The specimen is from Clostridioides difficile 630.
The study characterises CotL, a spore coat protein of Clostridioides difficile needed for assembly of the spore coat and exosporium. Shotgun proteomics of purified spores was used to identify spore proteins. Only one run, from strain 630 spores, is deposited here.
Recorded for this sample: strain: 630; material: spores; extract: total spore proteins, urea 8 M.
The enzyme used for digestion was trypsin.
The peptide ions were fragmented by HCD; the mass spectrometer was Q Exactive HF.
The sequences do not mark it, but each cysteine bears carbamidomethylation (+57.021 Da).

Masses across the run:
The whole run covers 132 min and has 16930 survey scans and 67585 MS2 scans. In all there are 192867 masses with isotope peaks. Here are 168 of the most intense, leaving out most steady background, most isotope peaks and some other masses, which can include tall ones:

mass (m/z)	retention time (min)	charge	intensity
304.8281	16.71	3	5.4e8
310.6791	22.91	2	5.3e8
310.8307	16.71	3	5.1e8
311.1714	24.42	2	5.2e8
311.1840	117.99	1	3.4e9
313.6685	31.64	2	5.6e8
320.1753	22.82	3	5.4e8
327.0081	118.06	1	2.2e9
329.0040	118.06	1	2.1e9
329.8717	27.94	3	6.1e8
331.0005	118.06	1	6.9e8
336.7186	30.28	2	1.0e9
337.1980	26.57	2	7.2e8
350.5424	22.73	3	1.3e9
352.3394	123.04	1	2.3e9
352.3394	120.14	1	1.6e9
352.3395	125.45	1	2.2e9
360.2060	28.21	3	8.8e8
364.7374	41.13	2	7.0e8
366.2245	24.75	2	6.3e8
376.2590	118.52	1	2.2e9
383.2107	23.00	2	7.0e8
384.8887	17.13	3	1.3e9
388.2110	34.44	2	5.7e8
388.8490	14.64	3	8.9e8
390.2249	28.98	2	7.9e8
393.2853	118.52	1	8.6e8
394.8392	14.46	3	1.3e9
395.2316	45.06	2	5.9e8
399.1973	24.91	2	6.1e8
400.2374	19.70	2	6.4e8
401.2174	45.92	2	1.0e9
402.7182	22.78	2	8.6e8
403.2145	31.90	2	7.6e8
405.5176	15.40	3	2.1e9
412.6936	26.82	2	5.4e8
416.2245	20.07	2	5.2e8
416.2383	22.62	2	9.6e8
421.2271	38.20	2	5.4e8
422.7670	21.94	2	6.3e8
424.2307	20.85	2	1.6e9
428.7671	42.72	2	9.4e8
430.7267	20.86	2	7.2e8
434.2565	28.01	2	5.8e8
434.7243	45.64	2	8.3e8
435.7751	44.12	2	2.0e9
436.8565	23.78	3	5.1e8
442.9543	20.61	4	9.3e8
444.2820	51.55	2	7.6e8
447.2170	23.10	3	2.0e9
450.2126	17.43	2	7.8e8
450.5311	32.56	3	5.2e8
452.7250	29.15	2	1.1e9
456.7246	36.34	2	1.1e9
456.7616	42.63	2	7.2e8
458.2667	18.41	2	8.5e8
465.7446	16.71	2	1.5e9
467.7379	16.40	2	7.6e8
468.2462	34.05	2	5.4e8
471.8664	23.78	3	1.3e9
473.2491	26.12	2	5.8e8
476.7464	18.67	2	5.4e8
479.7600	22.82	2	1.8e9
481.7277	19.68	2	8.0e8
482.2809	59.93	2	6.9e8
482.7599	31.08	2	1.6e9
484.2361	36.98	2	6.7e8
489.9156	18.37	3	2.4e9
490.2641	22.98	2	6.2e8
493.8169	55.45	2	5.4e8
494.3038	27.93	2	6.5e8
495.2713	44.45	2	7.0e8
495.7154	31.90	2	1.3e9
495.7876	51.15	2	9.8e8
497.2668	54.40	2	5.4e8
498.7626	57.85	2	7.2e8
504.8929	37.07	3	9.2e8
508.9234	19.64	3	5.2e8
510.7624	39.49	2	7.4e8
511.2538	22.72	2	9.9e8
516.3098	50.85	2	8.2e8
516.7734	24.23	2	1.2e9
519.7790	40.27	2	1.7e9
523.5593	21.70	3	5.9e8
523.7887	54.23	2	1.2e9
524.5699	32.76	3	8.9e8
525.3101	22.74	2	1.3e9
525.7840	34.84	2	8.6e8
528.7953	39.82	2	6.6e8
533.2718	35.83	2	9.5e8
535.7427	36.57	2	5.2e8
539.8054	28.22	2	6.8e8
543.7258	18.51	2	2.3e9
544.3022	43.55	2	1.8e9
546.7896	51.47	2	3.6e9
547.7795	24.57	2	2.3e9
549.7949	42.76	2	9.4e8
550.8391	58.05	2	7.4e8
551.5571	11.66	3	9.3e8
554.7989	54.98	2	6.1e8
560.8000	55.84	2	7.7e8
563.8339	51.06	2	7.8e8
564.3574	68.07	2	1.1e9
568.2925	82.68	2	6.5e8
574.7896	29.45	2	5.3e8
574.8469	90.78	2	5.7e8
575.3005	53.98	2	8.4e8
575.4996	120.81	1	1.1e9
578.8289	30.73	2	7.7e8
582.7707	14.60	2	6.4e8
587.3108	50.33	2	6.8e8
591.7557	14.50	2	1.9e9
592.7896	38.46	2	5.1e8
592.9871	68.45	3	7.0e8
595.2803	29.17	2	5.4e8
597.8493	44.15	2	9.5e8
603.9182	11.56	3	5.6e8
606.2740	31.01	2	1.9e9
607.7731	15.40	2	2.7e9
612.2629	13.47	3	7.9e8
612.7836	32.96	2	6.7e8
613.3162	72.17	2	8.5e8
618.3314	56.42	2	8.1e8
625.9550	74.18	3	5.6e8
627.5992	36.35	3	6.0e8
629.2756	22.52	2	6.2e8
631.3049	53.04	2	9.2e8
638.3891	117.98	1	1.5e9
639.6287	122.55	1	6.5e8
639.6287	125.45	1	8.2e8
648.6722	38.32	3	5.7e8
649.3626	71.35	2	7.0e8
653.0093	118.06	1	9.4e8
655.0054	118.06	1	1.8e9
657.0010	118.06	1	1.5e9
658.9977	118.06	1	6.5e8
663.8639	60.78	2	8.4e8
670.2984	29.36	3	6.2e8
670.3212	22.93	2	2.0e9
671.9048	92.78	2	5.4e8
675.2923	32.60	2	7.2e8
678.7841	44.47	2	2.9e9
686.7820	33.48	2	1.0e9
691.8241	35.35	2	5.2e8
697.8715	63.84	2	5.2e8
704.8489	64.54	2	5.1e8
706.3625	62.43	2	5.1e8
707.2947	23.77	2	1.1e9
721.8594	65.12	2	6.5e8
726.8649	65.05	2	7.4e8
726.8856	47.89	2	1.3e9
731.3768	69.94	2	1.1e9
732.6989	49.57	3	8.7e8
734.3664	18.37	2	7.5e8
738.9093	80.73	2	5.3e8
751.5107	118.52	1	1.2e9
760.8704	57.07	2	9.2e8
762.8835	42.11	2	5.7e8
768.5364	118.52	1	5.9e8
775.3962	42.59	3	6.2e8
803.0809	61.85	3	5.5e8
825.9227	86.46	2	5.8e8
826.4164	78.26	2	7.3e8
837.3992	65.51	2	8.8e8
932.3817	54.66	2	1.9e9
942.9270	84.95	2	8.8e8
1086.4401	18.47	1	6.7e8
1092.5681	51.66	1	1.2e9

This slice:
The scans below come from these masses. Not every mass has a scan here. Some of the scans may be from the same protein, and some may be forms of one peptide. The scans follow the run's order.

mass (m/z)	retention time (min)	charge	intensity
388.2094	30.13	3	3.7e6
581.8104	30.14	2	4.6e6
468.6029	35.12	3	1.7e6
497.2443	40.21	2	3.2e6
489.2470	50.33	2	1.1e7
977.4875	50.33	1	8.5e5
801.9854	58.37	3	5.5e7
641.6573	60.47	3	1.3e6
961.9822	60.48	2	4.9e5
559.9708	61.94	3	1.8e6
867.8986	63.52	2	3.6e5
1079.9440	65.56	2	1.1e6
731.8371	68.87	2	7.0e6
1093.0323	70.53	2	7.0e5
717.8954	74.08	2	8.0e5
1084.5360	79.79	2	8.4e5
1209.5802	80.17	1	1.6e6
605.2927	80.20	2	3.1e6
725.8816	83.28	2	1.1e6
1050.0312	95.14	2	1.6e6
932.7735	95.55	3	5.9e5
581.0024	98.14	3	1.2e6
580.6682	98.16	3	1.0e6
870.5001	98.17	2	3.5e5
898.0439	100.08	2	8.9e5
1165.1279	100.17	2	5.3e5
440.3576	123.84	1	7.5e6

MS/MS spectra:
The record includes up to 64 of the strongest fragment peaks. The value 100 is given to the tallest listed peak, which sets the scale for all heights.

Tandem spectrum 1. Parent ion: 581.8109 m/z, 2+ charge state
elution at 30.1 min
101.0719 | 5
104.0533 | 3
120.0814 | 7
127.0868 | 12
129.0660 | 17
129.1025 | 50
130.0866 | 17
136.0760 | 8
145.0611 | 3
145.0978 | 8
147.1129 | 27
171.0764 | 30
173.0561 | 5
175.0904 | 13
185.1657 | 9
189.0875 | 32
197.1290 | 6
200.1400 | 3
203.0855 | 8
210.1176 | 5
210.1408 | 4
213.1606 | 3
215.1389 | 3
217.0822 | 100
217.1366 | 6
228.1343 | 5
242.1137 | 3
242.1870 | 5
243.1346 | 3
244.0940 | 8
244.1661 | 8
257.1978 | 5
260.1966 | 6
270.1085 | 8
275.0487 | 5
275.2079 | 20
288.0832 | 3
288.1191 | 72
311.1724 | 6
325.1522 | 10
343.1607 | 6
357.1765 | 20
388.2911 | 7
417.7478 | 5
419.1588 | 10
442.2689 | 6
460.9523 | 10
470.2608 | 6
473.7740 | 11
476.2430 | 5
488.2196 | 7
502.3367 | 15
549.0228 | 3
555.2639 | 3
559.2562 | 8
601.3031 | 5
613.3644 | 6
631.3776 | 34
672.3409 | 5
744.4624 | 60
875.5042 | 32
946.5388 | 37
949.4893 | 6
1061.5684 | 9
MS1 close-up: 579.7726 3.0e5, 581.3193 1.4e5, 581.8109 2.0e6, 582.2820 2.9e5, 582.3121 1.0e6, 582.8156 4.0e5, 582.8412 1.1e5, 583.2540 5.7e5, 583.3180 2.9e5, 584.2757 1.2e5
Interpretation: TDAMIENIKK - high
Annotation: {"217.0822": "b_2", "288.1191": "b_3", "744.4624": "y_6", "129.1025": "y_1-H2O", "946.5388": "y_8", "631.3776": "y_5", "189.0875": "a_2", "875.5042": "y_7", "147.1129": "y_1", "357.1765": "internal-IEN", "275.2079": "y_2", "130.0866": "y_1-NH3", "502.3367": "y_4", "175.0904": "internal-AM-CO", "473.7740": "y_8^2", "419.1588": "b_4", "1061.5684": "y_9", "244.0940": "internal-EN", "203.0855": "internal-AM", "270.1085": "b_3-H2O", "488.2196": "internal-MIEN", "388.2911": "y_3", "613.3644": "y_5-H2O", "470.2608": "internal-IENI", "242.1870": "internal-IK", "257.1978": "y_2-H2O", "228.1343": "internal-NI", "243.1346": "internal-IE", "215.1389": "internal-IE-CO", "104.0533": "Imm-M", "200.1400": "internal-NI-CO"}

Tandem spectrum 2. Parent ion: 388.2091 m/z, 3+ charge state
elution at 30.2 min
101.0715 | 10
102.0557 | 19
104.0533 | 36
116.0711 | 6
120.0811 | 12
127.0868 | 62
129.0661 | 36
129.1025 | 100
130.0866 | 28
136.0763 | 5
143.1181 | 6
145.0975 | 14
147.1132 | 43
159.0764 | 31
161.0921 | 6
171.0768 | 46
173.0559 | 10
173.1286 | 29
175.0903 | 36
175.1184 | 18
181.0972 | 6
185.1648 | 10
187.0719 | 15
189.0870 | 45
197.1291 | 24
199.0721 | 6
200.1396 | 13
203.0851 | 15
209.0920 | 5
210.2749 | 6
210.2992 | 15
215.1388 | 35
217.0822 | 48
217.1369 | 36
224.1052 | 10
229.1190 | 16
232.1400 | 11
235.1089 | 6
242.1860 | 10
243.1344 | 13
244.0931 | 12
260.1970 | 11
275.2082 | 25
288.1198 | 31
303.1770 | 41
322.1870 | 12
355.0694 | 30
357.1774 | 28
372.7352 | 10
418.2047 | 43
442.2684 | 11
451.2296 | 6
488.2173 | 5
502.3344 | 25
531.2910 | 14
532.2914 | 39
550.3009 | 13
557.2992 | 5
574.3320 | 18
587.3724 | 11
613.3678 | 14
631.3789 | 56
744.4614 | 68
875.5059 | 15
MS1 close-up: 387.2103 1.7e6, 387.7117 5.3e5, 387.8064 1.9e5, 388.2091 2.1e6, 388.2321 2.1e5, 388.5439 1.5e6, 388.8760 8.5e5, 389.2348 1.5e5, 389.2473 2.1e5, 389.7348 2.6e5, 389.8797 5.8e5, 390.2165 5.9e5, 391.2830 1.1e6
Same neutral mass as scan 1, at another charge and at about the same time. The peaks in common include that scan's b_2, b_3, y_1, y_2, y_4, y_5, y_6 and y_7.
Interpretation: TDAMIENIKK - high
Annotation: {"129.1025": "y_1-H2O", "744.4614": "y_6", "631.3789": "y_5", "217.0822": "b_2", "189.0870": "a_2", "147.1132": "y_1", "104.0533": "Imm-M", "288.1198": "b_3", "130.0866": "y_1-NH3", "357.1774": "internal-IEN", "275.2082": "y_2", "502.3344": "y_4", "102.0557": "Imm-E", "875.5059": "y_7", "531.2910": "y_9^2", "613.3678": "y_5-H2O", "372.7352": "y_6^2", "199.0721": "b_2-H2O", "488.2173": "internal-MIEN"}

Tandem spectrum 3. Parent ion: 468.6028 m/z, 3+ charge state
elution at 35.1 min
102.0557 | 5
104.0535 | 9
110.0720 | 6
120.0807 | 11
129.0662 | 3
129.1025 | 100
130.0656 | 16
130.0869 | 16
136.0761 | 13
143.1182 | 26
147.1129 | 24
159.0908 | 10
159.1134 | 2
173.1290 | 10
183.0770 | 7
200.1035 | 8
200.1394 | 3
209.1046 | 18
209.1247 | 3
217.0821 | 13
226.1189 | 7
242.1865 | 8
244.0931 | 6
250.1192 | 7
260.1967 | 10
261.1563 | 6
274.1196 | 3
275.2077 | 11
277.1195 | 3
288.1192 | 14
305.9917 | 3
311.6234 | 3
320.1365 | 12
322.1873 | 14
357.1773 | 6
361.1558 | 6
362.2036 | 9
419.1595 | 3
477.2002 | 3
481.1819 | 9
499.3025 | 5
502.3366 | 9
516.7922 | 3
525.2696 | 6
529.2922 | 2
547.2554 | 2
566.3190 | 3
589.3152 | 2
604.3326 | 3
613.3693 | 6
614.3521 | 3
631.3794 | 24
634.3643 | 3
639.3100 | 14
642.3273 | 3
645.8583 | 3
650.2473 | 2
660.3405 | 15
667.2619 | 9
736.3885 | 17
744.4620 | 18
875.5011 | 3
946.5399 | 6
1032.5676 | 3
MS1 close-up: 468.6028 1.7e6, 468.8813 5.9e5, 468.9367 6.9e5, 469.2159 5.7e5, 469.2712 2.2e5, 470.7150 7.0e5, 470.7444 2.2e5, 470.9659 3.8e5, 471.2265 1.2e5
Relative to scan 1, the neutral mass is about 241.18 Da heavier. Recurring here: that scan's y_1, y_2, y_4, y_5, y_6, y_7 and y_8. Moved by the same mass: that scan's b_4 to 660.3405 (b_6 here).
Interpretation: LKTDAMIENIKK - high
Annotation: {"129.1025": "y_1-H2O", "147.1129": "y_1", "631.3794": "y_5", "744.4620": "y_6", "130.0869": "y_1-NH3", "660.3405": "b_6", "288.1192": "internal-TDA", "275.2077": "y_2", "502.3366": "y_4", "104.0535": "Imm-M", "242.1865": "b_2", "357.1773": "internal-IEN", "946.5399": "y_8", "613.3693": "y_5-H2O", "102.0557": "Imm-E", "875.5011": "y_7", "642.3273": "b_6-H2O", "419.1595": "internal-TDAM", "645.8583": "y_11^2", "614.3521": "y_5-NH3"}

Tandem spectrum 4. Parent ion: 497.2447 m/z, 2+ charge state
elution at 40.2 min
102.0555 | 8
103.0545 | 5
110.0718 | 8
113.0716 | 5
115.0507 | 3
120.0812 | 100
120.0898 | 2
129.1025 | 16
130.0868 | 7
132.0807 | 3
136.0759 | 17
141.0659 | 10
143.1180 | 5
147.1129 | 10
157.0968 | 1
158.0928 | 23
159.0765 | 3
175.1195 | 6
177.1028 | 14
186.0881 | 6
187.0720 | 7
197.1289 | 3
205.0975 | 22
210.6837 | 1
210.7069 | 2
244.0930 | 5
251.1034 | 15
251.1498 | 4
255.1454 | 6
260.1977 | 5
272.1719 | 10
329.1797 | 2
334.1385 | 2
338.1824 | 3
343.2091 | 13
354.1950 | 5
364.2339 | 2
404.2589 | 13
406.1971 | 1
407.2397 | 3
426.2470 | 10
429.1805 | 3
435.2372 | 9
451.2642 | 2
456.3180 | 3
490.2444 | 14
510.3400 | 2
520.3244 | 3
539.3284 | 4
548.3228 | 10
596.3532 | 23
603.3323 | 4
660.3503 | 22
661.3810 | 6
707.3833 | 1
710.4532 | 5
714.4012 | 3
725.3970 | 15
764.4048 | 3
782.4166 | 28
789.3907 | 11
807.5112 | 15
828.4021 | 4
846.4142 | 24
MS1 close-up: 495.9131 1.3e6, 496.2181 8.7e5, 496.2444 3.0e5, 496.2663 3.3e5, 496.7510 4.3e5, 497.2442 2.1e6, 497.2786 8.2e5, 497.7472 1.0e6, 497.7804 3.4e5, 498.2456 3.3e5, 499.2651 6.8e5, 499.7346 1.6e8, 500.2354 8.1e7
Interpretation: FGEGLM[Oxidation]APR - high
Annotation: {"120.0812": "Imm-F", "782.4166": "y_8-CH4SO", "846.4142": "y_8", "158.0928": "y_1-NH3", "596.3532": "y_6-CH4SO", "660.3503": "y_6", "205.0975": "b_2", "725.3970": "y_7-CH4SO", "490.2444": "y_4", "177.1028": "a_2", "343.2091": "y_3", "789.3907": "y_7", "272.1719": "y_2", "426.2470": "y_4-CH4SO", "102.0555": "Imm-E", "187.0720": "internal-GE", "255.1454": "y_2-NH3", "175.1195": "y_1", "244.0930": "internal-GEG", "603.3323": "y_5", "539.3284": "y_5-CH4SO", "828.4021": "y_8-H2O", "159.0765": "internal-GE-CO", "334.1385": "b_3"}

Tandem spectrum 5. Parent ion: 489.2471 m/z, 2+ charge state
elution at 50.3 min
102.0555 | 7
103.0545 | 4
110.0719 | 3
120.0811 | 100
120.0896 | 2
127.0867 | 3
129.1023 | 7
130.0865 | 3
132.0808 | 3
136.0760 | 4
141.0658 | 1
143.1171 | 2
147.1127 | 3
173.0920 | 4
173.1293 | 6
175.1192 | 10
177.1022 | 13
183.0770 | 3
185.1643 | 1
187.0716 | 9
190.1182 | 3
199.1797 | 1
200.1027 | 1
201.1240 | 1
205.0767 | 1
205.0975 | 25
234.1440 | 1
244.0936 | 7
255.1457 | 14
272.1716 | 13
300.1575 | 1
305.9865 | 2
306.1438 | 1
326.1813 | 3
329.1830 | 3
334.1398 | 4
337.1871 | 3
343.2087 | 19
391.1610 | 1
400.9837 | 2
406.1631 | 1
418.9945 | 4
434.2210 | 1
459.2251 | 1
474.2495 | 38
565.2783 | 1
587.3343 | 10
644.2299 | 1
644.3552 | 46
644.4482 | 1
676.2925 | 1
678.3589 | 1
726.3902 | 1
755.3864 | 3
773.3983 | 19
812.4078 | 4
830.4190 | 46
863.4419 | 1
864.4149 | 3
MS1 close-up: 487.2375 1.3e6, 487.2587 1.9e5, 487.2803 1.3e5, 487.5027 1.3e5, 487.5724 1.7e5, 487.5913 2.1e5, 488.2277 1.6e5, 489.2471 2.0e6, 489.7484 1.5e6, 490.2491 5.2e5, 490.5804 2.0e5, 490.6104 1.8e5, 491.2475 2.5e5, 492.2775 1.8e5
Against scan 4, the neutral mass is about 16.00 Da lighter. The peaks in common include that scan's b_2, b_3, y_1, y_2 and y_3. Shifted by that mass: that scan's y_4 to 474.2495, y_5 to 587.3343, y_6 to 644.3552, y_7 to 773.3983, y_8 to 830.4190.
Interpretation: FGEGLMAPR - high
Annotation: {"120.0811": "Imm-F", "830.4190": "y_8", "644.3552": "y_6", "474.2495": "y_4", "205.0975": "b_2", "343.2087": "y_3", "773.3983": "y_7", "255.1457": "y_2-NH3", "177.1022": "a_2", "272.1716": "y_2", "587.3343": "y_5", "175.1192": "y_1", "187.0716": "internal-GE", "102.0555": "Imm-E", "244.0936": "internal-GEG", "334.1398": "b_3", "812.4078": "y_8-H2O", "755.3864": "y_7-H2O", "326.1813": "y_3-NH3", "306.1438": "a_3", "391.1610": "b_4", "300.1575": "internal-EGL"}

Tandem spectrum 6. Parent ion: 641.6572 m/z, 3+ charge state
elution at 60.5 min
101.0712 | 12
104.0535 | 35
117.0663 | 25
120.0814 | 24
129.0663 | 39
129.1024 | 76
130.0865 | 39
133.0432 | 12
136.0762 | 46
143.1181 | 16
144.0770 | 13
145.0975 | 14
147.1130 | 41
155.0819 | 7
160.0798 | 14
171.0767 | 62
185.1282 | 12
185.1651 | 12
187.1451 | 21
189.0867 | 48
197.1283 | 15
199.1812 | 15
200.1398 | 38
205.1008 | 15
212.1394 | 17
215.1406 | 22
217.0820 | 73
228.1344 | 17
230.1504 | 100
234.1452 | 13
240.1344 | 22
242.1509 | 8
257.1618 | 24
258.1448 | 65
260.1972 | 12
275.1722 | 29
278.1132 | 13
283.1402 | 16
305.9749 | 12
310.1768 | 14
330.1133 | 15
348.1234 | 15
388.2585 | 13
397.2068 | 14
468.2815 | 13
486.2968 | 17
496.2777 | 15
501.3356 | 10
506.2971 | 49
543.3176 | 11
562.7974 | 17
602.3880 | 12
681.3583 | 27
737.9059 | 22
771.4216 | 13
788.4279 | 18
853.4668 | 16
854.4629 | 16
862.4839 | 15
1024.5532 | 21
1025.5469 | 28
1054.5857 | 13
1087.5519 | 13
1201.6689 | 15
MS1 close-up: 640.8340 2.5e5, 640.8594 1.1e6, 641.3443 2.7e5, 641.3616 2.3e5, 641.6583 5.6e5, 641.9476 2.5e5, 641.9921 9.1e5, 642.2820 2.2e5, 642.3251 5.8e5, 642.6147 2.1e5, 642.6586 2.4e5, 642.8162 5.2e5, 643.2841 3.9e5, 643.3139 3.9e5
Interpretation: TDMTLCENDKLTLIQK - high
Annotation: {"129.1024": "y_1-H2O", "217.0820": "b_2", "258.1448": "y_2-NH3", "189.0867": "a_2", "147.1130": "y_1", "130.0865": "y_1-NH3", "104.0535": "Imm-M", "275.1722": "y_2", "681.3583": "y_11^2", "257.1618": "y_2-H2O", "737.9059": "y_12^2", "788.4279": "y_13^2", "348.1234": "b_3", "330.1133": "b_3-H2O", "1201.6689": "y_10", "388.2585": "y_3", "602.3880": "y_5", "133.0432": "Imm-C(cam)", "101.0712": "Imm-Q", "501.3356": "y_4"}

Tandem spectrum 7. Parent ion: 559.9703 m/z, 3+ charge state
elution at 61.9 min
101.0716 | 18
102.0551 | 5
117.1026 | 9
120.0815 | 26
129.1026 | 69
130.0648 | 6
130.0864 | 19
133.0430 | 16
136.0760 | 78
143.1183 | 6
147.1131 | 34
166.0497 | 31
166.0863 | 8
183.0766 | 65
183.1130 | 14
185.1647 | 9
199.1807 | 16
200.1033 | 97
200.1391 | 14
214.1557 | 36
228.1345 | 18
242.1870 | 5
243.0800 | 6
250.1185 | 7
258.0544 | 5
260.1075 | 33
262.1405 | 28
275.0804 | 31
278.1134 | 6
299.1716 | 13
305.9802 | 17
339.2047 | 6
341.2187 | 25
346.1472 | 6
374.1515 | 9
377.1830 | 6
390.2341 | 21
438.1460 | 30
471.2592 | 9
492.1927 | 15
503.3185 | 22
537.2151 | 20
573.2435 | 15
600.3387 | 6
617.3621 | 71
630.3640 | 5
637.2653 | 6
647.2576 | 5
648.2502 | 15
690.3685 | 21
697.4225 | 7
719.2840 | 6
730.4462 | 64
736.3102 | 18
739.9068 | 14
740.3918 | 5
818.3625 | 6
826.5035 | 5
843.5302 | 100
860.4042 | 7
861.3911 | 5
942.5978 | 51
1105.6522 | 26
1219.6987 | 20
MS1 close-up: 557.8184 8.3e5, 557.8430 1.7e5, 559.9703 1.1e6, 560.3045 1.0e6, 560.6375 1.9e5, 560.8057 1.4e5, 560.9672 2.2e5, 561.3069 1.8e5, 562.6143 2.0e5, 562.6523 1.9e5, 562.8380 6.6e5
Interpretation: AQVCNYVLINLKDK - high
Annotation: {"843.5302": "y_7", "200.1033": "b_2", "136.0760": "Imm-Y", "617.3621": "y_5", "129.1026": "y_1-H2O", "183.0766": "b_2-NH3", "730.4462": "y_6", "942.5978": "y_8", "147.1131": "y_1", "260.1075": "internal-VC", "275.0804": "internal-CN", "438.1460": "internal-CNY", "262.1405": "y_2", "1105.6522": "y_9", "341.2187": "internal-LIN", "503.3185": "y_4", "390.2341": "y_3", "690.3685": "y_11^2", "1219.6987": "y_10", "537.2151": "internal-VCNY", "130.0864": "y_1-NH3", "101.0716": "Imm-Q", "736.3102": "b_6", "228.1345": "internal-QV", "133.0430": "Imm-C(cam)", "573.2435": "b_5", "739.9068": "y_12^2", "200.1391": "internal-QV-CO", "299.1716": "b_3", "374.1515": "internal-VCN", "471.2592": "internal-NLKD", "250.1185": "internal-NY-CO", "600.3387": "y_5-NH3", "278.1134": "internal-NY", "377.1830": "internal-NYV", "719.2840": "b_6-NH3", "826.5035": "y_7-NH3", "242.1870": "internal-LK"}

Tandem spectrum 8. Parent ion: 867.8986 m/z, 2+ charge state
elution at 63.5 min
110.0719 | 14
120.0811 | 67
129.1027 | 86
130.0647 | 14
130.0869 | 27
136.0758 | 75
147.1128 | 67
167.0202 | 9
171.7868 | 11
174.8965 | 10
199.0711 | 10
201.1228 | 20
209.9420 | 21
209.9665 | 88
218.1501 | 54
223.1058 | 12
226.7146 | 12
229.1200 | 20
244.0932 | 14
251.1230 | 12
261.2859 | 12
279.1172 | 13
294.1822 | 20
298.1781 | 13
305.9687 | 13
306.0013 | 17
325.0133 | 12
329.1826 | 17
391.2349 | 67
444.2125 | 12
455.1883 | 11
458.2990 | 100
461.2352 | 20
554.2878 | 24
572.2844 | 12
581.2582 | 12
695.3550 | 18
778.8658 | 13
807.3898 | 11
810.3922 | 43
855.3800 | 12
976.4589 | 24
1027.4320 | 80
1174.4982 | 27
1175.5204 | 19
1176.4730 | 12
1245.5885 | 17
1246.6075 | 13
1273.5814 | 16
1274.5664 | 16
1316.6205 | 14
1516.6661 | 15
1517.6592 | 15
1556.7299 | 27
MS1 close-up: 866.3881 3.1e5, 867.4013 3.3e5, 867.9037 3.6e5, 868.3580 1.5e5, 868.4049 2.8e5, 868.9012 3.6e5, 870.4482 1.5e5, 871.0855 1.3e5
Interpretation: DRFYICGDFVNEAK with an M+1 precursor - high
Annotation: {"129.1027": "y_1-H2O", "1027.4320": "b_8", "136.0758": "Imm-Y", "147.1128": "y_1", "120.0811": "Imm-F", "218.1501": "y_2", "130.0869": "y_1-NH3", "1174.4982": "b_9", "201.1228": "y_2-NH3", "461.2352": "y_4", "695.3550": "b_5", "329.1826": "y_3-H2O", "1517.6592": "b_12 M+1", "1516.6661": "b_12", "444.2125": "y_4-NH3", "855.3800": "b_6"}

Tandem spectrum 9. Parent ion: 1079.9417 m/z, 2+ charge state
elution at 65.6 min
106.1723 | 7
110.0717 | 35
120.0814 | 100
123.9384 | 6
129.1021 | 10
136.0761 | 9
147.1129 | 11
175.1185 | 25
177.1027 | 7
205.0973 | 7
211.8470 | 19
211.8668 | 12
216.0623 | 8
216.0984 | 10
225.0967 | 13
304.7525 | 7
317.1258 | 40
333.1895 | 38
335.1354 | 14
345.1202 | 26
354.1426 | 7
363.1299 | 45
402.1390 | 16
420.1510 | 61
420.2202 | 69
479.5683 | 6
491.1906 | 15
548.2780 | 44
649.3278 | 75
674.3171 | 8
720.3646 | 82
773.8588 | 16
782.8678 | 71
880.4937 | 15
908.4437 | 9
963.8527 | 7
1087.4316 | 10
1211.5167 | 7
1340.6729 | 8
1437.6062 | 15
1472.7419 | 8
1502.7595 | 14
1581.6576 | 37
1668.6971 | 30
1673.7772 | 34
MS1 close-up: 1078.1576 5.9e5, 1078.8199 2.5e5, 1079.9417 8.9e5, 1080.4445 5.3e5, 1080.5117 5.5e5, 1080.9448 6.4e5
Interpretation: unknown

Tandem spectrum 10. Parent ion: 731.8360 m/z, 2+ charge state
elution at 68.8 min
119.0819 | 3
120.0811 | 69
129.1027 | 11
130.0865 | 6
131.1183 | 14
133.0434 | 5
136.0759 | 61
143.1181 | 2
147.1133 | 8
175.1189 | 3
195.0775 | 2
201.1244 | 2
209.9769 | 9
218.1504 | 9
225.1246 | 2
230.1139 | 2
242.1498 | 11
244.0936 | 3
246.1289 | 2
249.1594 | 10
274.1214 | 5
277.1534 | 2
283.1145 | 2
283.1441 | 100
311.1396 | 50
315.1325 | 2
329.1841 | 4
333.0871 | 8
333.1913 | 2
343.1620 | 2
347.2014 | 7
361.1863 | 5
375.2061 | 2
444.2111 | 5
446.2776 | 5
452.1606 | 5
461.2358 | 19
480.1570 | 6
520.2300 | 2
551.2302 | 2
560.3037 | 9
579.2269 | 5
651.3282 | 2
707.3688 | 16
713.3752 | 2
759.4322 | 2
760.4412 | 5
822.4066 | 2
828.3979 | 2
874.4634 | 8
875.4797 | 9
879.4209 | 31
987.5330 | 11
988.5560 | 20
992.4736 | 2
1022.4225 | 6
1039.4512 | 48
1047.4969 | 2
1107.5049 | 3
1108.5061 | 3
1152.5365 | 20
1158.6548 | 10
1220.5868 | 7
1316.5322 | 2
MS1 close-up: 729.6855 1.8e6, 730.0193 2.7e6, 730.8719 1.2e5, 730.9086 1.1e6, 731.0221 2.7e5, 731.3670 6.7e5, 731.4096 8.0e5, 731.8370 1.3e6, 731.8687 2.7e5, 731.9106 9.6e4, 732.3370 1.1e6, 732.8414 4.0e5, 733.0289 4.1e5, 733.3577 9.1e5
Interpretation: FYICGDFVNEAK - high
Annotation: {"283.1441": "a_2", "120.0811": "Imm-F", "136.0759": "Imm-Y", "311.1396": "b_2", "1039.4512": "y_9", "879.4209": "y_8", "1152.5365": "y_10", "461.2358": "y_4", "707.3688": "y_6", "129.1027": "y_1-H2O", "249.1594": "internal-YI-CO", "218.1504": "y_2", "560.3037": "y_5", "333.0871": "internal-CGD", "147.1133": "y_1", "480.1570": "internal-CGDF", "130.0865": "y_1-NH3", "1022.4225": "y_9-NH3", "361.1863": "internal-FVN", "274.1214": "internal-IC", "133.0434": "Imm-C(cam)", "444.2111": "y_4-NH3", "329.1841": "y_3-H2O", "244.0936": "internal-NE", "520.2300": "y_9^2", "343.1620": "internal-VNE", "201.1244": "y_2-NH3", "315.1325": "internal-NEA", "822.4066": "y_7", "277.1534": "internal-YI", "246.1289": "internal-IC-CO"}

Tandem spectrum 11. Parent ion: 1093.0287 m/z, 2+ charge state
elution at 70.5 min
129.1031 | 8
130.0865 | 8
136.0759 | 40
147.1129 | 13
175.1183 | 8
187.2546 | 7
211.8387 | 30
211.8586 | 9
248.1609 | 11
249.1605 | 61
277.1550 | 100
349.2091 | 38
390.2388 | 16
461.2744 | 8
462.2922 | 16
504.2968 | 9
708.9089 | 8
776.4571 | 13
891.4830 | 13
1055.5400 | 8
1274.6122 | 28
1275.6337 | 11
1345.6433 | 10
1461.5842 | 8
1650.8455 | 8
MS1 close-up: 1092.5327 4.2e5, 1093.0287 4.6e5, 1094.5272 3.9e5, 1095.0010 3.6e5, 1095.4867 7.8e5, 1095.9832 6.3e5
Interpretation: YLIASSGM[Oxidation]AGYYDSNIITTK with an M+1 precursor - high
Annotation: {"277.1550": "b_2", "249.1605": "a_2", "136.0759": "Imm-Y", "349.2091": "y_3", "462.2922": "y_4", "390.2388": "b_3", "776.4571": "y_7", "147.1129": "y_1", "891.4830": "y_8", "248.1609": "y_2", "130.0865": "y_1-NH3", "461.2744": "b_4", "129.1031": "y_1-H2O"}

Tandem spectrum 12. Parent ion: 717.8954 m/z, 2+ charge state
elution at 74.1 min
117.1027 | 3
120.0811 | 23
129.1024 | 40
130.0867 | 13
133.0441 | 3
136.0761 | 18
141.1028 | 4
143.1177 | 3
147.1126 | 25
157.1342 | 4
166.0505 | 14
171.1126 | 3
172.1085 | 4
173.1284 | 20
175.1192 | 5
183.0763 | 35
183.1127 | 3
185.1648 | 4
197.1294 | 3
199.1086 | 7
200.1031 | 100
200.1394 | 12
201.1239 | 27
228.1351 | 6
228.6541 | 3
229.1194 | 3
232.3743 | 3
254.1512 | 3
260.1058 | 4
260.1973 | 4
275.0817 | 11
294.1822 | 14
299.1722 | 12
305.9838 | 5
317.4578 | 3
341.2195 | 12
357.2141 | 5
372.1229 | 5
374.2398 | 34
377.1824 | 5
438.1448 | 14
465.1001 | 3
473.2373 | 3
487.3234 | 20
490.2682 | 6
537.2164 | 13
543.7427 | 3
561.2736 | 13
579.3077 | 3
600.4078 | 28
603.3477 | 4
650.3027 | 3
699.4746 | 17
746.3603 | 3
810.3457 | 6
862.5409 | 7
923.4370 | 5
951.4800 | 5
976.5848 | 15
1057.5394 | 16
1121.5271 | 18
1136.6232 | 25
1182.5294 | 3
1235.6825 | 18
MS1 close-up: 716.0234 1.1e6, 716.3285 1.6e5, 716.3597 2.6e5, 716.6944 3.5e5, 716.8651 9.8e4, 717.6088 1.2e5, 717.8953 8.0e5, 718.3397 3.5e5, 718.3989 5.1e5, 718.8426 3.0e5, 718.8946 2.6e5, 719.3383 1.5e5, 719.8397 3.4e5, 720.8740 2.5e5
Compared with scan 7, the neutral mass is about 243.11 Da lighter. Recurring here: that scan's b_2, b_3 and y_1. Shifted by that mass: that scan's y_5 to 374.2398 (y_3 here), y_6 to 487.3234 (y_4 here), y_7 to 600.4078 (y_5 here), y_8 to 699.4746 (y_6 here), y_9 to 862.5409 (y_7 here).
Interpretation: AQVCNYVLINLK - high
Annotation: {"200.1031": "b_2", "129.1024": "y_1-H2O", "183.0763": "b_2-NH3", "374.2398": "y_3", "600.4078": "y_5", "147.1126": "y_1", "1136.6232": "y_9", "487.3234": "y_4", "1235.6825": "y_10", "136.0761": "Imm-Y", "699.4746": "y_6", "976.5848": "y_8", "438.1448": "internal-CNY", "130.0867": "y_1-NH3", "537.2164": "internal-VCNY", "299.1722": "b_3", "200.1394": "internal-QV-CO", "341.2195": "internal-LIN", "275.0817": "internal-CN", "862.5409": "y_7", "228.1351": "internal-QV", "490.2682": "internal-NYVL", "377.1824": "internal-NYV", "357.2141": "y_3-NH3", "260.1058": "internal-VC", "172.1085": "a_2", "260.1973": "y_2", "133.0441": "Imm-C(cam)"}

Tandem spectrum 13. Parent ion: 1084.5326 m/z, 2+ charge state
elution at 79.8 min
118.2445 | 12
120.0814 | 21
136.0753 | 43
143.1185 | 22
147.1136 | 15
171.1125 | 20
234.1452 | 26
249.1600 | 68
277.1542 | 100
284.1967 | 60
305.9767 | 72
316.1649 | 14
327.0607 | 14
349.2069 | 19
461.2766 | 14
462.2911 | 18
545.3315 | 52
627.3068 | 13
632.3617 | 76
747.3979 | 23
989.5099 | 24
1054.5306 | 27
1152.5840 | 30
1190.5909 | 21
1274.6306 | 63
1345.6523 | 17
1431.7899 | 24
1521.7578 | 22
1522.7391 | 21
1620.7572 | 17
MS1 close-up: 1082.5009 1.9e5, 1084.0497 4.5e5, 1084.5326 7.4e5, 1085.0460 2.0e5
Interpretation: YLIASSGMAGYYDSNIITTK - fairly high
Annotation: {"277.1542": "b_2", "249.1600": "a_2", "1274.6306": "y_11", "136.0753": "Imm-Y", "1054.5306": "y_9", "349.2069": "y_3", "462.2911": "y_4", "1620.7572": "y_15", "1345.6523": "y_12", "147.1136": "y_1", "461.2766": "b_4"}

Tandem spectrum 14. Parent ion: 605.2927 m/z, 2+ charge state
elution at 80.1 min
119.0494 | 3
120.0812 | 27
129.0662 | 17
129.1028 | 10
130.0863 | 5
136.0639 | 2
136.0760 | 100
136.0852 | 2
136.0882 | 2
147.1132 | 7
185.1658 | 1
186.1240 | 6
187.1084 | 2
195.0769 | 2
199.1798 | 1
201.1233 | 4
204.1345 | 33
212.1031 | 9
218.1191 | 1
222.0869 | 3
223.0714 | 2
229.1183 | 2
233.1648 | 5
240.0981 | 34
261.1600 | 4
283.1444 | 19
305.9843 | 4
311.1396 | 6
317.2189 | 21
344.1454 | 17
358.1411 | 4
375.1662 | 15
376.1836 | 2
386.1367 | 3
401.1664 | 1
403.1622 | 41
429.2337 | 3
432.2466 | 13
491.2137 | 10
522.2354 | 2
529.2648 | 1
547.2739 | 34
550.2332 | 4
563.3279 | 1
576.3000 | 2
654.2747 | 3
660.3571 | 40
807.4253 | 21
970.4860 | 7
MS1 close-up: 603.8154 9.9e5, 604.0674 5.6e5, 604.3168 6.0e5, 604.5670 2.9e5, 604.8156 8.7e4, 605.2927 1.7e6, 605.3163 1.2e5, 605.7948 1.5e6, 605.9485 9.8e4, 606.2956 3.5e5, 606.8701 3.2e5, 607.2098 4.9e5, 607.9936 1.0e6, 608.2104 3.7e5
Interpretation: [Gln->pyro-Glu]-QQYFIDDIGK - high
Annotation: {"136.0760": "Imm-Y", "403.1622": "b_3", "660.3571": "y_6", "547.2739": "y_5", "240.0981": "b_2", "204.1345": "y_2", "120.0812": "Imm-F", "807.4253": "y_7", "317.2189": "y_3", "283.1444": "internal-YF-CO", "344.1454": "internal-IDD", "375.1662": "a_3", "432.2466": "y_4", "491.2137": "internal-FIDD", "129.1028": "y_1-H2O", "212.1031": "a_2", "147.1132": "y_1", "970.4860": "y_8", "186.1240": "y_2-H2O", "311.1396": "internal-YF", "233.1648": "internal-FI-CO", "130.0863": "y_1-NH3", "201.1233": "internal-ID-CO", "550.2332": "b_4", "261.1600": "internal-FI", "222.0869": "b_2-H2O", "386.1367": "b_3-NH3", "223.0714": "b_2-NH3", "522.2354": "a_4", "229.1183": "internal-ID", "187.1084": "y_2-NH3", "529.2648": "y_5-H2O", "401.1664": "internal-DDIG"}

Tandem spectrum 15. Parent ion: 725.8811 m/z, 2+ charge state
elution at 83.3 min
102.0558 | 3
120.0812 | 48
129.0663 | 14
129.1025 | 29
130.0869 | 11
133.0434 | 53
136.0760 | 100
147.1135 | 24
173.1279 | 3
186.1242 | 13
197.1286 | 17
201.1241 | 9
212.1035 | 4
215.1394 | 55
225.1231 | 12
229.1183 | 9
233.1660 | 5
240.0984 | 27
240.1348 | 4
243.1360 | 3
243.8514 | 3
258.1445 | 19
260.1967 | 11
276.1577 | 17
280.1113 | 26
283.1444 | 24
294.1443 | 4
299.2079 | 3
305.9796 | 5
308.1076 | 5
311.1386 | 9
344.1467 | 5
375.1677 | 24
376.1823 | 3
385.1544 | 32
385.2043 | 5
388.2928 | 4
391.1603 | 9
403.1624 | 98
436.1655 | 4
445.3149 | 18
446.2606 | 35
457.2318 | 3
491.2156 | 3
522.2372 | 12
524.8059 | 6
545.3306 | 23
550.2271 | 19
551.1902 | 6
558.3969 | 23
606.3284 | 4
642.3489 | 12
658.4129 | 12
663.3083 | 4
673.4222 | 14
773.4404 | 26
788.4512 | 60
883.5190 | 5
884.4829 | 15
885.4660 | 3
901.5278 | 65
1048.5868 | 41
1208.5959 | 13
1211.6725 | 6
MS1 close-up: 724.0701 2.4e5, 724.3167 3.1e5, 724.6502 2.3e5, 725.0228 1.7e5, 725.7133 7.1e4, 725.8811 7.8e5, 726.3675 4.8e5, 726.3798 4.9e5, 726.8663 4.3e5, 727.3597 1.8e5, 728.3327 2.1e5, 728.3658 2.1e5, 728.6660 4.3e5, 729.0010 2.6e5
Against scan 14, the neutral mass is about 241.18 Da heavier. Shared peaks include scan 14's b_2, b_3, b_4 and y_1. Shifted by that mass: scan 14's y_2 to 445.3149 (y_4 here), y_3 to 558.3969 (y_5 here), y_4 to 673.4222 (y_6 here), y_5 to 788.4512 (y_7 here), y_6 to 901.5278 (y_8 here).
Interpretation: [Gln->pyro-Glu]-QQYFIDDIGKLK - high
Annotation: {"136.0760": "Imm-Y", "403.1624": "b_3", "901.5278": "y_8", "788.4512": "y_7", "120.0812": "Imm-F", "1048.5868": "y_9", "385.1544": "b_3-H2O", "129.1025": "y_1-H2O", "240.0984": "b_2", "283.1444": "internal-YF-CO", "375.1677": "a_3", "147.1135": "y_1", "558.3969": "y_5", "550.2271": "b_4", "445.3149": "y_4", "673.4222": "y_6", "186.1242": "internal-GK", "522.2372": "a_4", "130.0869": "y_1-NH3", "260.1967": "y_2", "201.1241": "internal-ID-CO", "229.1183": "internal-ID", "311.1386": "internal-YF", "524.8059": "y_9^2", "1211.6725": "y_10", "883.5190": "y_8-H2O", "344.1467": "internal-IDD", "606.3284": "y_10^2", "663.3083": "b_5", "388.2928": "y_3", "212.1035": "a_2", "299.2079": "internal-IGK", "491.2156": "internal-FIDD", "457.2318": "internal-IDDI"}
Further peaks fit a co-eluting peptide: EICFQDIVGIEK [z=2] - b_2 243.1360, y_2 276.1577, y_4 446.2606, y_5 545.3306, y_6 658.4129, y_7 773.4404, y_10 1208.5959

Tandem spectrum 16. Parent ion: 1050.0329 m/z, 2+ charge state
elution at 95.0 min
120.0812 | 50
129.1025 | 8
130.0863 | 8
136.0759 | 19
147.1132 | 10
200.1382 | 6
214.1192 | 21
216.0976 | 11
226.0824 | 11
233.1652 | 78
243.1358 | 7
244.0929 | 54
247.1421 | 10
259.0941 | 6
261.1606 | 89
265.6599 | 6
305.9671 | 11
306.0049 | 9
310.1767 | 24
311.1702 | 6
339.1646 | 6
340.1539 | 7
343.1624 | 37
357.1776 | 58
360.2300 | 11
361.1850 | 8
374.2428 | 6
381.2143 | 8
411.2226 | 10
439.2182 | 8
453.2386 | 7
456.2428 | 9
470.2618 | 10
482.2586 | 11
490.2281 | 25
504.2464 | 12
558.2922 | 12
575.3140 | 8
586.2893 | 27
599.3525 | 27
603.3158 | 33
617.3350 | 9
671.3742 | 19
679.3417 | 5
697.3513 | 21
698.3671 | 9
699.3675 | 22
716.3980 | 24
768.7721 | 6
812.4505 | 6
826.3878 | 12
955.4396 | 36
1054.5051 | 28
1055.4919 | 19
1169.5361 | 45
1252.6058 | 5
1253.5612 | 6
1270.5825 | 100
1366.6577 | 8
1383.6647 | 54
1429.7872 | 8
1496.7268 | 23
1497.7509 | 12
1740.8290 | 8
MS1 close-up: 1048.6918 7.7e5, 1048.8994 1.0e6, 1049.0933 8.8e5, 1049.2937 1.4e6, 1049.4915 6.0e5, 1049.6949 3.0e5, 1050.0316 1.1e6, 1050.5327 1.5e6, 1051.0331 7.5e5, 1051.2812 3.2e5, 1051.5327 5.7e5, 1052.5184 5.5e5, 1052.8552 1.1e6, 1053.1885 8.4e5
Interpretation: IFVNELLTDVEENTTAYK - high
Annotation: {"1270.5825": "y_11", "261.1606": "b_2", "233.1652": "a_2", "357.1776": "internal-NEL", "244.0929": "internal-NE", "1383.6647": "y_12", "120.0812": "Imm-F", "1169.5361": "y_10", "343.1624": "internal-VNE", "955.4396": "y_8", "603.3158": "b_5", "1054.5051": "y_9", "586.2893": "b_5-NH3", "490.2281": "internal-FVNE", "716.3980": "b_6", "310.1767": "y_2", "699.3675": "b_6-NH3", "697.3513": "y_6", "214.1192": "internal-VN", "136.0759": "Imm-Y", "826.3878": "y_7", "226.0824": "internal-NE-H2O", "482.2586": "y_4", "216.0976": "internal-NT", "360.2300": "b_3", "470.2618": "internal-NELL", "247.1421": "internal-FV", "147.1132": "y_1", "456.2428": "internal-VNEL", "129.1025": "y_1-H2O", "130.0863": "y_1-NH3", "381.2143": "y_3", "361.1850": "internal-FVN", "243.1358": "internal-EL", "812.4505": "b_7-NH3", "259.0941": "internal-EE", "1253.5612": "y_11-NH3", "339.1646": "internal-NEL-H2O", "679.3417": "y_6-H2O"}

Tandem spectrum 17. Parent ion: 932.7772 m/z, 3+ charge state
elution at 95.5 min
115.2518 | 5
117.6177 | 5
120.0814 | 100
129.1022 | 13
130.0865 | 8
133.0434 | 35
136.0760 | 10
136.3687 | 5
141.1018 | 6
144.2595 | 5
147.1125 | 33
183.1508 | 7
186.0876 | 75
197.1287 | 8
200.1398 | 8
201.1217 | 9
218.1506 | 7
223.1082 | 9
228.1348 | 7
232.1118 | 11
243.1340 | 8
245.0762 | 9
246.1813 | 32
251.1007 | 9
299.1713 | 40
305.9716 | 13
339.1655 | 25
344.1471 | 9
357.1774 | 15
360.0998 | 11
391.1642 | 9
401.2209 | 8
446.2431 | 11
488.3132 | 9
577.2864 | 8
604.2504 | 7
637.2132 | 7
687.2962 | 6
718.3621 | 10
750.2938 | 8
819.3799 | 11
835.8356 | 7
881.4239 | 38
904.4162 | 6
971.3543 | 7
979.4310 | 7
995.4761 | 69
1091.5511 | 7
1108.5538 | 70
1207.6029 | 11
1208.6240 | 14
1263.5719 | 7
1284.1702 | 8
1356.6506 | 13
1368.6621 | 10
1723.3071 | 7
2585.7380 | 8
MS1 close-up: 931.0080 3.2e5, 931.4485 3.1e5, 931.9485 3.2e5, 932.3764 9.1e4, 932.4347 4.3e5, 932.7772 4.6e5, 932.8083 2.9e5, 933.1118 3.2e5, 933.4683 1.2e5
Interpretation: no peptide assigned

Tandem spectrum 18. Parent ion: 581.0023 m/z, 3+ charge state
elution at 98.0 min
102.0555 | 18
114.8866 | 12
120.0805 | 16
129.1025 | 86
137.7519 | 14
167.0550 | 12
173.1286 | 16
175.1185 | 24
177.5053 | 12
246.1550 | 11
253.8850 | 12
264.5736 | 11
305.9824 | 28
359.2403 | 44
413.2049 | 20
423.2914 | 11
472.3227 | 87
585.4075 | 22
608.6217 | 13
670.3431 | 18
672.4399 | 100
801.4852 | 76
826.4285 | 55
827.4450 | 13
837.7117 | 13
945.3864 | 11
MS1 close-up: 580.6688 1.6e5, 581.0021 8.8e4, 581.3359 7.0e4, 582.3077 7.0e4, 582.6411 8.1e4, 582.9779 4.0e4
Interpretation: GVKPSLDELESLLIAR with an M+1 precursor - high
Annotation: {"672.4399": "y_6", "472.3227": "y_4", "129.1025": "a_2", "801.4852": "y_7", "826.4285": "b_8", "359.2403": "y_3", "175.1185": "y_1", "585.4075": "y_5", "413.2049": "internal-PSLD", "102.0555": "Imm-E", "246.1550": "y_2"}

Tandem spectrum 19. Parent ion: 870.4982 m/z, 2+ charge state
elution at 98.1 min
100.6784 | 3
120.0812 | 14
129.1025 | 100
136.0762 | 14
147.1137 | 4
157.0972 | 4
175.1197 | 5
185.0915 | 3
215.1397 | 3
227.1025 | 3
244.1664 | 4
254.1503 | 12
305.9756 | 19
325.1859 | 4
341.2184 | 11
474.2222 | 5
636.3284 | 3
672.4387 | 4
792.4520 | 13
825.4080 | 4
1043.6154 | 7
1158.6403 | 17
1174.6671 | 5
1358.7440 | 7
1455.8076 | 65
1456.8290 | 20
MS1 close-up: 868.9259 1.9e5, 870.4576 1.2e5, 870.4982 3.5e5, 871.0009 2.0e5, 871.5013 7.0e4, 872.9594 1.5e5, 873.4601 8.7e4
Interpretation: GVKPSLDELESLLIAR - fairly high
Annotation: {"129.1025": "a_2", "1455.8076": "y_13", "1158.6403": "y_10", "792.4520": "y_14^2", "1358.7440": "y_12", "1043.6154": "y_9", "175.1197": "y_1", "157.0972": "b_2", "672.4387": "y_6", "185.0915": "internal-PS"}

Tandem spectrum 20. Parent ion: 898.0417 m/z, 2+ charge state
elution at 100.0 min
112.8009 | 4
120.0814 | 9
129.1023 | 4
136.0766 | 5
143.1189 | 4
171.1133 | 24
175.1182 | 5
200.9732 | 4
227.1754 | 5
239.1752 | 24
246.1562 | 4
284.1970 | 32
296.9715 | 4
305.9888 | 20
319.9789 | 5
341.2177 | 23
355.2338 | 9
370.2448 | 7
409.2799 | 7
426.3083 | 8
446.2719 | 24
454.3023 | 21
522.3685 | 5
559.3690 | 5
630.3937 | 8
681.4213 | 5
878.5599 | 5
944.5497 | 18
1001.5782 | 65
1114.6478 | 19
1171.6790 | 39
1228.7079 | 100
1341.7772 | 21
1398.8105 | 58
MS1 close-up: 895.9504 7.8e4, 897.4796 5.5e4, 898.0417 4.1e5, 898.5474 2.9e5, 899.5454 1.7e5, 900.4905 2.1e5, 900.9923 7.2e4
Interpretation: VAILGLGGLGSNIAISLAR - high
Annotation: {"1228.7079": "y_13", "1001.5782": "y_10", "1398.8105": "y_15", "1171.6790": "y_12", "284.1970": "b_3", "171.1133": "b_2", "446.2719": "y_4", "341.2177": "internal-LGLG", "1341.7772": "y_14", "454.3023": "b_5", "1114.6478": "y_11", "944.5497": "y_9", "355.2338": "internal-AILG", "630.3937": "y_6", "426.3083": "a_5", "227.1754": "internal-IL", "175.1182": "y_1", "681.4213": "b_8", "246.1562": "y_2", "143.1189": "a_2"}

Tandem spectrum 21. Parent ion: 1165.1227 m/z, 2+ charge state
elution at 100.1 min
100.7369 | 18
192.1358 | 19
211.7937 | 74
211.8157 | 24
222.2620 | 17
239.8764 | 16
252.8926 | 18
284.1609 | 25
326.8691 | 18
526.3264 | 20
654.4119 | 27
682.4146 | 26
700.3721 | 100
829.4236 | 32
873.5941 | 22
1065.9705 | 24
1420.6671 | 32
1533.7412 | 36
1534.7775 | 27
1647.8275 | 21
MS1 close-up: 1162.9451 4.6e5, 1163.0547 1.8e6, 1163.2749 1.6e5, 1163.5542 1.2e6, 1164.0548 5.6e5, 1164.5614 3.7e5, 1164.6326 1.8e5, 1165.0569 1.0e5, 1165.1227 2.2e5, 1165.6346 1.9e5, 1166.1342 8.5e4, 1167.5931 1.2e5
Interpretation: IGVGELLLIDYDVVEPSNLNR with an M+1 precursor - fairly high
Annotation: {"700.3721": "y_6", "1533.7412": "y_13", "829.4236": "y_7", "1420.6671": "y_12", "682.4146": "b_7"}

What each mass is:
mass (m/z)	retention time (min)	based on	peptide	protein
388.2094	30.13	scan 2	TDAMIENIKK	thiF
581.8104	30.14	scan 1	TDAMIENIKK	thiF
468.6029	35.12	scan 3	LKTDAMIENIKK	thiF
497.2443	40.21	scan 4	FGEGLM[Oxidation]APR	thiF
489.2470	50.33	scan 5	FGEGLMAPR	thiF
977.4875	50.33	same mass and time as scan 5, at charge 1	FGEGLMAPR	thiF
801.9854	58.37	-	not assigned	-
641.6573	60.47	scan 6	TDMTLCENDKLTLIQK	thiF
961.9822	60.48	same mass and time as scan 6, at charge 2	TDMTLCENDKLTLIQK	thiF
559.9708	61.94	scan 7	AQVCNYVLINLKDK	thiF
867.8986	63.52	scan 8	DRFYICGDFVNEAK with an M+1 precursor	thiF
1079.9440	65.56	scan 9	not assigned	-
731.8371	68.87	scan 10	FYICGDFVNEAK	thiF
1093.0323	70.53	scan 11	YLIASSGM[Oxidation]AGYYDSNIITTK with an M+1 precursor	thiF
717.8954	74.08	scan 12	AQVCNYVLINLK	thiF
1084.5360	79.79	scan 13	YLIASSGMAGYYDSNIITTK	thiF
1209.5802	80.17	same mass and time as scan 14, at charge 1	[Gln->pyro-Glu]-QQYFIDDIGK	thiF
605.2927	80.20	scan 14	[Gln->pyro-Glu]-QQYFIDDIGK	thiF
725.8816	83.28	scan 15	[Gln->pyro-Glu]-QQYFIDDIGKLK	thiF
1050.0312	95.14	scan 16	IFVNELLTDVEENTTAYK	thiF
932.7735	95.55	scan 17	not assigned	-
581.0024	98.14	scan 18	GVKPSLDELESLLIAR with an M+1 precursor	thiF
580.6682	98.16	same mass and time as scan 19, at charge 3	GVKPSLDELESLLIAR	thiF
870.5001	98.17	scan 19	GVKPSLDELESLLIAR	thiF
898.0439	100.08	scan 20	VAILGLGGLGSNIAISLAR	thiF
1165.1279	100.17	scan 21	IGVGELLLIDYDVVEPSNLNR with an M+1 precursor	thiF
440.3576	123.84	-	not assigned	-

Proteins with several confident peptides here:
- Scans 1, 2, 3, 4, 5, 6, 7, 8, 10, 11, 12, 13, 14, 15, 16, 18, 19, 20 and 21: 15 peptides of Thiamine biosynthesis protein ThiF (thiF, Q186R2). These scans cover residues 6-23, 44-75, 89-150, 189-222 and 226-248 of its 267 residues.